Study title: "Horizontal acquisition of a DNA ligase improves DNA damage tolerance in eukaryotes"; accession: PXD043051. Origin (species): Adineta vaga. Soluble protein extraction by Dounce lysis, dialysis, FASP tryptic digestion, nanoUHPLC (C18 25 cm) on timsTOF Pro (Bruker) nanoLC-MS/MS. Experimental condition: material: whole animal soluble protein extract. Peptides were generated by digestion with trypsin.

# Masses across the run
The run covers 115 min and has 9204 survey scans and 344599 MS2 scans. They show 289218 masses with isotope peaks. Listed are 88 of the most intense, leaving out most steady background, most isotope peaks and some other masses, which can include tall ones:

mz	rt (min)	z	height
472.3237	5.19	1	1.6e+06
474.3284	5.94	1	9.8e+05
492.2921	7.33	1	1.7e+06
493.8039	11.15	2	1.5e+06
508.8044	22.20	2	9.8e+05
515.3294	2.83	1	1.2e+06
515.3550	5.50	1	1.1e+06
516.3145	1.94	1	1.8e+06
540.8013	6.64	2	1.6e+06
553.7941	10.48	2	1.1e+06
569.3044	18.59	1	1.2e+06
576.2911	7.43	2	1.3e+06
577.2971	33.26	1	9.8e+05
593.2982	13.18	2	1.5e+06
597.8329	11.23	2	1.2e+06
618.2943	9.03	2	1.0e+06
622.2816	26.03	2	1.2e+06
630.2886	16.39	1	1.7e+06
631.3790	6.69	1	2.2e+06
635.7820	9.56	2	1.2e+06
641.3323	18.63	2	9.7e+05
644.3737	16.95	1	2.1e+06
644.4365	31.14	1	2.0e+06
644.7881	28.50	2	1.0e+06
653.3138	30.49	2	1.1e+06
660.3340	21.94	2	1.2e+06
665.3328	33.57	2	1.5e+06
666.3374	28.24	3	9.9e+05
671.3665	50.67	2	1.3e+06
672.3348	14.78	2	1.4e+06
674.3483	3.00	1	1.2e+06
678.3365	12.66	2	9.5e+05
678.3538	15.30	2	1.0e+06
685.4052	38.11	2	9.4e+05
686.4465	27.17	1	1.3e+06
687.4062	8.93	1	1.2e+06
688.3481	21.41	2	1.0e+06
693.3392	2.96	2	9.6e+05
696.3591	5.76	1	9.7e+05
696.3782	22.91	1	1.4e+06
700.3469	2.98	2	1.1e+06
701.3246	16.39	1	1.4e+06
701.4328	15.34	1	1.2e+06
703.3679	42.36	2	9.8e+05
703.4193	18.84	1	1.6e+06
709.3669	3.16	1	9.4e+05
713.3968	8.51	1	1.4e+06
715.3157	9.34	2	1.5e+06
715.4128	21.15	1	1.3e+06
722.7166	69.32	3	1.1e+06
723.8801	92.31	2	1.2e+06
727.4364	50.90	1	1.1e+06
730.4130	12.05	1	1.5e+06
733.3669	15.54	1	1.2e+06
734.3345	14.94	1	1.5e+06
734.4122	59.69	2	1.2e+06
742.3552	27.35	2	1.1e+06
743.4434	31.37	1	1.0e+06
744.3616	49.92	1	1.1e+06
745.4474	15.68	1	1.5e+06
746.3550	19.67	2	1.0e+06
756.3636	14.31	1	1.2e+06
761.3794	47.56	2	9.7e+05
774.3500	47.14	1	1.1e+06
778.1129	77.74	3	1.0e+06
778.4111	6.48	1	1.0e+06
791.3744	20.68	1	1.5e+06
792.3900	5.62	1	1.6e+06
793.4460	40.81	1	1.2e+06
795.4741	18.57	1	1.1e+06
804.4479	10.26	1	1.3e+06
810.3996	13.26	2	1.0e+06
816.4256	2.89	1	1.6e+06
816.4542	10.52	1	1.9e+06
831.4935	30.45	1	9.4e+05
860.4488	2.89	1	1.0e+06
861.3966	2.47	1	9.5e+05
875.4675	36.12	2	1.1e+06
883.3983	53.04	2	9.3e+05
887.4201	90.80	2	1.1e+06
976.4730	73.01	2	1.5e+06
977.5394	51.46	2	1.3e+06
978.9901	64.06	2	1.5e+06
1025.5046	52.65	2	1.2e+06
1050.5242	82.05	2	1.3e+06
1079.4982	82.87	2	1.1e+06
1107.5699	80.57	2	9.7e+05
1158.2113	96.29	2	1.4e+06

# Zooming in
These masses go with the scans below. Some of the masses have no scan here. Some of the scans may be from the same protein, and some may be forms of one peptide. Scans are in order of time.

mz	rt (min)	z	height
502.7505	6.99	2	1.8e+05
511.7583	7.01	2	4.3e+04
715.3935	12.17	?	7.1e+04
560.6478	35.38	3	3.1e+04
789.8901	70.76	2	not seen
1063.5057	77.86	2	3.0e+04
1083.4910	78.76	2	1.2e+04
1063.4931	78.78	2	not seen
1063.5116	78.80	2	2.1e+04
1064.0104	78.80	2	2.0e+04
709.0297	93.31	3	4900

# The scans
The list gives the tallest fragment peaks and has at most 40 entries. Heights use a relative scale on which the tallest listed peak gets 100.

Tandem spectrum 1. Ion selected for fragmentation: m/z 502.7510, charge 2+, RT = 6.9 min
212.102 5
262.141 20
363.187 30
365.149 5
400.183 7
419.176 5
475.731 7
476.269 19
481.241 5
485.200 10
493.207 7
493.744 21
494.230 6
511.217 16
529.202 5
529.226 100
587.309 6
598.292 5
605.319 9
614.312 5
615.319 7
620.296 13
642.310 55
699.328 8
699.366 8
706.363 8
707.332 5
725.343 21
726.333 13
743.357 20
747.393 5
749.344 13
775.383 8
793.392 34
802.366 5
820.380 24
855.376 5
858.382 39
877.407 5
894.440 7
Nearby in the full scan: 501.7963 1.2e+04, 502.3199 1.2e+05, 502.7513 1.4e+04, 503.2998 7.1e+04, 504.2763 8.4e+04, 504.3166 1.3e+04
Ions assigned: 262.141 y2 +DK, 363.187 y3 +T, 476.269 y4 +L, 605.319 y5 +E, 706.363 y6 +T, 793.392 y7 +S, 212.102 b2 +QT[Dehydrated], 400.183 b4 +ST, 529.226 b5 +E, 642.310 b6 +L, 743.357 b7 +T, 858.382 b8 +D, 587.309 y5-H2O, 775.383 y7-H2O, 511.217 b5-H2O, 725.343 b7-H2O, 726.333 b7-NH3, 614.312 a6, 493.744 parent-H2O^2, 494.230 parent-NH3^2
ID: QT[Dehydrated]STELTDK (medium, 65%)

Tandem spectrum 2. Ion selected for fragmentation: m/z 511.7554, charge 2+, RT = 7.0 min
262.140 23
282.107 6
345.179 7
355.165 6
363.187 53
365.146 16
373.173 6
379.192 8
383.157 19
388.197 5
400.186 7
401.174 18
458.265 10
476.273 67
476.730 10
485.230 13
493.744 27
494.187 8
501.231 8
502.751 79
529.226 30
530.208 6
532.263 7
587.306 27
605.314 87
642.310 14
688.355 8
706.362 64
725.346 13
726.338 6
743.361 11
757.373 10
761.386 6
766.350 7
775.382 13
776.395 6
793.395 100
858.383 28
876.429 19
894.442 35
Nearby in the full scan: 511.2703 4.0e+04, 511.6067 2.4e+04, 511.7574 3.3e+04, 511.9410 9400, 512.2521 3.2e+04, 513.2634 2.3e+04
Ions assigned: 262.140 y2 +DK, 363.187 y3 +T, 476.273 y4 +L, 605.314 y5 +E, 706.362 y6 +T, 793.395 y7 +S, 894.442 y8 +T, 345.179 y3-H2O, 458.265 y4-H2O, 587.306 y5-H2O, 688.355 y6-H2O, 775.382 y7-H2O, 388.197 y7-H2O^2, 876.429 y8-H2O, 400.186 b4-H2O, 529.226 b5-H2O, 530.208 b5-NH3, 642.310 b6-H2O, 743.361 b7-H2O, 858.383 b8-H2O, 502.751 parent-H2O^2
ID: QTSTELTDK (high, 99%)

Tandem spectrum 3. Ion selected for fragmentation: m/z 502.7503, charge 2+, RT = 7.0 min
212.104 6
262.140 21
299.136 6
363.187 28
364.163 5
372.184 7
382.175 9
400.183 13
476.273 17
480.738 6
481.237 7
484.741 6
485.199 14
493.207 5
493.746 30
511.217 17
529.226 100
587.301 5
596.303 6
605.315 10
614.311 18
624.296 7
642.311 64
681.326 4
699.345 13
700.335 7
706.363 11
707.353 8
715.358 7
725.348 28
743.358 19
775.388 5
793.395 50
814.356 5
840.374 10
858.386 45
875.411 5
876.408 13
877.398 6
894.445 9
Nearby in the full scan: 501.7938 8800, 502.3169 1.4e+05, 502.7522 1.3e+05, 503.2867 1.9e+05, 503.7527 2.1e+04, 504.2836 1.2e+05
Against scan 2, the neutral mass is about 18.01 Da lighter. Shared peaks include that scan's y2, y3, y4, y5, y6 and y7.
Ions assigned: 262.140 y2 +DK, 363.187 y3 +T, 476.273 y4 +L, 605.315 y5 +E, 706.363 y6 +T, 793.395 y7 +S, 212.104 b2 +QT[Dehydrated], 299.136 b3 +S, 400.183 b4 +T, 529.226 b5 +E, 642.311 b6 +L, 743.358 b7 +T, 858.386 b8 +D, 587.301 y5-H2O, 775.388 y7-H2O, 382.175 b4-H2O, 511.217 b5-H2O, 624.296 b6-H2O, 725.348 b7-H2O, 840.374 b8-H2O, 614.311 a6, 715.358 a7, 493.746 parent-H2O^2
ID: QT[Dehydrated]STELTDK (medium, 70%)

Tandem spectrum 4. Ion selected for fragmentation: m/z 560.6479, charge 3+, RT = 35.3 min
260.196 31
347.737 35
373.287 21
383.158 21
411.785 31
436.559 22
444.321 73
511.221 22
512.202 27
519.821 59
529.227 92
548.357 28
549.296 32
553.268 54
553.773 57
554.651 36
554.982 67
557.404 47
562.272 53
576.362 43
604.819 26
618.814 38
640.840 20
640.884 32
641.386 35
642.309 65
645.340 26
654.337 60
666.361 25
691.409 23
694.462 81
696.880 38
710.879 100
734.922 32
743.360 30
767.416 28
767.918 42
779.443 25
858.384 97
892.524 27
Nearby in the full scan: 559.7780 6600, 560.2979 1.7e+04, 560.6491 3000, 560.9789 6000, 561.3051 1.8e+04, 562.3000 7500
Ions assigned: 260.196 y2 +LK, 373.287 y3 +L, 444.321 y4 +A, 557.404 y5 +I, 694.462 y6 +H, 347.737 y6^2, 411.785 y7^2 +K, 519.821 y9^2 +TD, 576.362 y10^2 +L, 640.884 y11^2 +E, 691.409 y12^2 +T, 734.922 y13^2 +S, 529.227 b5, 642.309 b6 +L, 743.360 b7 +T, 858.384 b8 +D, 562.272 b10^2 +KH, 618.814 b11^2 +I, 654.337 b12^2 +A, 710.879 b13^2 +L, 767.416 b14^2 +L, 767.918 y14-NH3^2, 383.158 b4-NH3, 511.221 b5-H2O, 512.202 b5-NH3, 553.268 b10-H2O^2, 645.340 b12-H2O^2, 554.651 parent-H2O^3, 554.982 parent-NH3^3, 553.773 b10-H2O^2 iso1, 641.386 y11^2 iso1
ID: QT[Dehydrated]STELTDKHIALLK (medium, 80%) or QTS[Dehydrated]TELTDKHIALLK (very low, 5%)
Positional isomers that this scan does not fully resolve.

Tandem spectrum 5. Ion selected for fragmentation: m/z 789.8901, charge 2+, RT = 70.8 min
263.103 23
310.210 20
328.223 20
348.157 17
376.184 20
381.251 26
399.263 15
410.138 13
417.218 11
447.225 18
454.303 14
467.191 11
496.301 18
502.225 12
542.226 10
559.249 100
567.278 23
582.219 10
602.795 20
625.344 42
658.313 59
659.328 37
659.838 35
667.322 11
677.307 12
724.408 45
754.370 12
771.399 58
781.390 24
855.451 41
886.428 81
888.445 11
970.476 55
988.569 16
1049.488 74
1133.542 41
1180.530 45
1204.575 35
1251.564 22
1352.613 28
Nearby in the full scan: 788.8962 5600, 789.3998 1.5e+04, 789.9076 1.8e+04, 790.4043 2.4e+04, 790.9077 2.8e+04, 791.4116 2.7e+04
Ions assigned: 502.225 y4, 559.249 y5 +G, 658.313 y6 +V, 771.399 y7 +L, 886.428 y8 +D, 1049.488 y9 +Y, 1180.530 y10 +M, 1251.564 y11 +A, 1352.613 y12 +T, 328.223 b3 +LLT, 399.263 b4 +A, 754.370 y7-NH3, 310.210 b3-H2O, 381.251 b4-H2O, 410.138 int. MYD, 417.218 int. LTAM
ID: LLTAMYDLVGET[Dehydrated]DR (low, 45%) or LLTAMYDLVGETD[Dehydrated]R (very low, 25%) or LLTAMYDLVGE[Dehydrated]TDR (very low, 20%)
Positional isomers that this scan does not fully resolve.

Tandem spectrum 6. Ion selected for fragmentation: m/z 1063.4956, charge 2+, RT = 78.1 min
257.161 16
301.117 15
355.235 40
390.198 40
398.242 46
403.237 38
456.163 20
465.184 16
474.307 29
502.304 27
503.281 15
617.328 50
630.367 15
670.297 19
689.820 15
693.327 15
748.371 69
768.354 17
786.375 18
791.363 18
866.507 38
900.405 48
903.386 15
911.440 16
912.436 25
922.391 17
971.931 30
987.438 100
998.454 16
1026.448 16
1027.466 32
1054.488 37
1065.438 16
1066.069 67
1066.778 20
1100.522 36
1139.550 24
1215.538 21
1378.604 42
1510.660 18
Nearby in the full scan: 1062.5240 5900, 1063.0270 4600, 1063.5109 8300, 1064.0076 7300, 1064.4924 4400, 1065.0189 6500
Ions assigned: 390.198 y3 +DQK, 503.281 y4 +I, 900.405 y8, 987.438 y9 +S, 1100.522 y10 +I, 1215.538 y11 +D, 1378.604 y12 +Y, 689.820 y12^2, 355.235 b4, 502.304 b5 +F, 617.328 b6 +D, 748.371 b7 +M, 911.440 b8 +Y, 1026.448 b9 +D, 1139.550 b10 +I, 257.161 y2-H2O, 768.354 y7-NH3, 998.454 y18-NH3^2, 474.307 a5, 1054.488 parent-H2O^2
ID: LAVAFDMYDISDD[Dehydrated]GQIDQK (low, 45%) or LAVAFDMYDISD[Dehydrated]DGQIDQK (very low, 35%)
Positional isomers that this scan does not fully resolve.

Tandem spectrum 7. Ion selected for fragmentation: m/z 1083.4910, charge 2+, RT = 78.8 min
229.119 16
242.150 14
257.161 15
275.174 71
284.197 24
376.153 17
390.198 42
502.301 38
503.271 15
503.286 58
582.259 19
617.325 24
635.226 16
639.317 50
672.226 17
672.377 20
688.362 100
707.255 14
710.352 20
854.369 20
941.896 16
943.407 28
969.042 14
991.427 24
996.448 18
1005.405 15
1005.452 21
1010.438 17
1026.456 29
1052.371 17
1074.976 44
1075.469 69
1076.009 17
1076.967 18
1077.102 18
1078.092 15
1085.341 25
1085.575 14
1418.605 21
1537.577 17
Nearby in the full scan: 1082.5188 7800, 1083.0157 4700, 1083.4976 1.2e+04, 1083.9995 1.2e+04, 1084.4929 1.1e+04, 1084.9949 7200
Ions assigned: 275.174 y2 +QK, 390.198 y3 +D, 503.286 y4 +I, 688.362 y6 +GQ, 1418.605 y12, 941.896 y16^2, 991.427 y17^2 +V, 284.197 b3 +LAV, 502.301 b5 +AF, 617.325 b6 +D, 1026.456 b9 +MYD, 257.161 y2-H2O, 1074.976 parent-NH3^2, 229.119 int. DI, 242.150 int. QI, 1075.469 parent-NH3^2 iso1
ID: LAVAFDMYDISDDGQIDQK + a sodium ion in place of a proton (+21.982 Da) (site open) (fairly high, 90%)

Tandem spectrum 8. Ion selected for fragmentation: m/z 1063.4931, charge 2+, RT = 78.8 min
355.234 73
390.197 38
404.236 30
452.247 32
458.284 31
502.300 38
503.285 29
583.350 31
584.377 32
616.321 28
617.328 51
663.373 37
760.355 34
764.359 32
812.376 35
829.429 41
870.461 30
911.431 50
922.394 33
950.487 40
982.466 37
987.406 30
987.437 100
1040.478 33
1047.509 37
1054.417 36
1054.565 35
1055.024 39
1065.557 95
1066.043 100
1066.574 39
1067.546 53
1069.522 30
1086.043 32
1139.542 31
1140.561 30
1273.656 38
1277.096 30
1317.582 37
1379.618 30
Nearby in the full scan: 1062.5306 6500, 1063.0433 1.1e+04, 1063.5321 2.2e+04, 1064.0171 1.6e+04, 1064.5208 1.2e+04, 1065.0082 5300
Ions assigned: 390.197 y3 +DQK, 503.285 y4 +I, 987.437 y9, 355.234 b4, 502.300 b5 +F, 617.328 b6 +D, 911.431 b8 +MY, 1139.542 b10 +DI
ID: LAVAFDMYDISN[Ammonia-loss]DGQIDQK (very low, 20%) or LAVAFDMYDISNDGQ[Ammonia-loss]IDQK (very low, 15%)
Positional isomers that this scan does not fully resolve.

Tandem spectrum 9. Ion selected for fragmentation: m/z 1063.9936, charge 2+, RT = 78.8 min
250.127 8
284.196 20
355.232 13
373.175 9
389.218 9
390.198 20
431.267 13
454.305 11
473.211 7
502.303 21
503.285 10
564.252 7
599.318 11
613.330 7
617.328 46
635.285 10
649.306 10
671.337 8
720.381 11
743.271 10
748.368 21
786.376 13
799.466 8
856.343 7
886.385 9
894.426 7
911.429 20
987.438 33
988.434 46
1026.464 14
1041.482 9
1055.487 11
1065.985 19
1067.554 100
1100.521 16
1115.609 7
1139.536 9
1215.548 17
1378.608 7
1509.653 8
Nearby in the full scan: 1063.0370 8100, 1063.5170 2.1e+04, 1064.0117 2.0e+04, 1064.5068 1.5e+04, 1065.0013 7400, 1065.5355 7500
Compared with scan 7, this peptide measures about 38.99 Da lighter. Shared peaks include that scan's b3, b5, b6, b9, y3 and y4.
Ions assigned: 390.198 y3 +DQK, 503.285 y4 +I, 671.337 y6 +GQ[Ammonia-loss], 786.376 y7 +D, 988.434 y9 +SD, 284.196 b3 +LAV, 355.232 b4 +A, 502.303 b5 +F, 617.328 b6 +D, 748.368 b7 +M, 911.429 b8 +Y, 1026.464 b9 +D, 1139.536 b10 +I, 373.175 y3-NH3, 599.318 b6-H2O, 1055.487 parent-NH3^2, 389.218 int. AVAF
ID: LAVAFDMYDISDDGQ[Ammonia-loss]IDQK (medium, 70%)

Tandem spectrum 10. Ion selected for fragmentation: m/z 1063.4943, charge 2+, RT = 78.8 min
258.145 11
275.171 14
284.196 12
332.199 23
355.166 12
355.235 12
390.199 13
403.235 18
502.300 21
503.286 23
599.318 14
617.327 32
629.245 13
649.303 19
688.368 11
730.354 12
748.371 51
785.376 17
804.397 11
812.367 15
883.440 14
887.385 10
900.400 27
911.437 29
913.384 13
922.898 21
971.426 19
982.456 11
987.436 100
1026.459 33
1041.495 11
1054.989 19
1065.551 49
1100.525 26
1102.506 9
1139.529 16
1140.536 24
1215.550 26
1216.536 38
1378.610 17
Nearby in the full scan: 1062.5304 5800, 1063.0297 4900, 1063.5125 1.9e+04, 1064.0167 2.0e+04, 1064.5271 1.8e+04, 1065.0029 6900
Compared with scan 7, the neutral mass is about 39.99 Da lighter. Recurring here: that scan's b3, b5, b6, b9, y2, y3, y4 and y6. Shifted by that mass, divided by the ion's charge: scan 7's y12 to 1378.610, y17^2 to 971.426.
Ions assigned: 275.171 y2 +QK, 390.199 y3 +D, 503.286 y4 +I, 688.368 y6 +GQ, 785.376 y7 +D[Dehydrated], 900.400 y8 +D, 987.436 y9 +S, 1100.525 y10 +I, 1215.550 y11 +D, 1378.610 y12 +Y, 971.426 y17^2, 284.196 b3 +LAV, 355.235 b4 +A, 502.300 b5 +F, 617.327 b6 +D, 748.371 b7 +M, 911.437 b8 +Y, 1026.459 b9 +D, 1139.529 b10 +I, 258.145 y2-NH3, 913.384 y16-NH3^2, 599.318 b6-H2O, 730.354 b7-H2O, 883.440 a8, 1054.989 parent-NH3^2
ID: LAVAFDMYDISDD[Dehydrated]GQIDQK (fairly high, 85%)

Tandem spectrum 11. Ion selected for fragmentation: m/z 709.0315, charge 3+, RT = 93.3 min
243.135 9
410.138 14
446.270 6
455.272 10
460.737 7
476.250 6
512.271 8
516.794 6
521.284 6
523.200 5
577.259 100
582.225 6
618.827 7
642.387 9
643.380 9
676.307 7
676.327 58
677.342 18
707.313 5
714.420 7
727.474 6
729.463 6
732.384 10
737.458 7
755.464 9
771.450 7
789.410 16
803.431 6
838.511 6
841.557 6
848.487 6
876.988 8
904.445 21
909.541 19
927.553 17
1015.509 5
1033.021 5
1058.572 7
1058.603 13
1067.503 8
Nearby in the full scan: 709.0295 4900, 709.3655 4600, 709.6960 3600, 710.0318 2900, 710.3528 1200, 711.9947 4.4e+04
Ions assigned: 577.259 y5, 676.327 y6 +V, 789.410 y7 +L, 904.445 y8 +D, 1067.503 y9 +Y, 243.135 b2 +EL, 642.387 b5 +TK[Carbamidomethyl]L, 755.464 b6 +L, 927.553 b8 +TA, 1058.603 b9 +M, 803.431 b14^2, 512.271 b4-NH3, 737.458 b6-H2O, 838.511 b7-H2O, 909.541 b8-H2O, 455.272 b8-H2O^2, 521.284 b9-NH3^2, 727.474 a6, 410.138 int. MYD
ID: ELTK[Carbamidomethyl]LLTAMYDLVGETDR (medium, 70%)

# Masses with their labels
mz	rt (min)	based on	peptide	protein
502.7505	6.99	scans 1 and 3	QT[Dehydrated]STELTDK (uncertain)	a variant or close relative of EF-hand domain-containing protein (A0A814GFD7), if the peptide is right
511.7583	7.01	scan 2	QTSTELTDK	a variant or close relative of EF-hand domain-containing protein (A0A814GFD7)
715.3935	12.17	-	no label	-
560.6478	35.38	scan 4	QT[Dehydrated]STELTDKHIALLK (site uncertain)	a variant or close relative of EF-hand domain-containing protein (A0A814GFD7)
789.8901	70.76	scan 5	LLTAMYDLVGET[Dehydrated]DR (site uncertain)	a variant or close relative of EF-hand domain-containing protein (A0A814GFD7)
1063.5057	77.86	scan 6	LAVAFDMYDISDD[Dehydrated]GQIDQK (site uncertain)	a variant or close relative of EF-hand domain-containing protein (A0A814GFD7)
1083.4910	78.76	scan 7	LAVAFDMYDISDDGQIDQK with a sodium ion in place of a proton (+21.982 Da); the site is not settled	a variant or close relative of EF-hand domain-containing protein (A0A814GFD7)
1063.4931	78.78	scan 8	LAVAFDMYDISN[Ammonia-loss]DGQIDQK (only a guess)	a variant or close relative of EF-hand domain-containing protein (A0A814GFD7), if the peptide is right
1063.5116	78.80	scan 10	LAVAFDMYDISDD[Dehydrated]GQIDQK	a variant or close relative of EF-hand domain-containing protein (A0A814GFD7)
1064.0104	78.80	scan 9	LAVAFDMYDISDDGQ[Ammonia-loss]IDQK (uncertain)	a variant or close relative of EF-hand domain-containing protein (A0A814GFD7), if the peptide is right
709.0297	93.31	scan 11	ELTK[Carbamidomethyl]LLTAMYDLVGETDR (uncertain)	a variant or close relative of EF-hand domain-containing protein (A0A814GFD7), if the peptide is right

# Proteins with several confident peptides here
- Scans 2, 4, 5, 6, 7 and 10: 4 peptides of EF-hand domain-containing protein (EDS130_LOCUS14617, A0A814GFD7, Adineta ricciae) or of its close relatives. Scans 1, 3, 8, 9 and 11 may belong here too.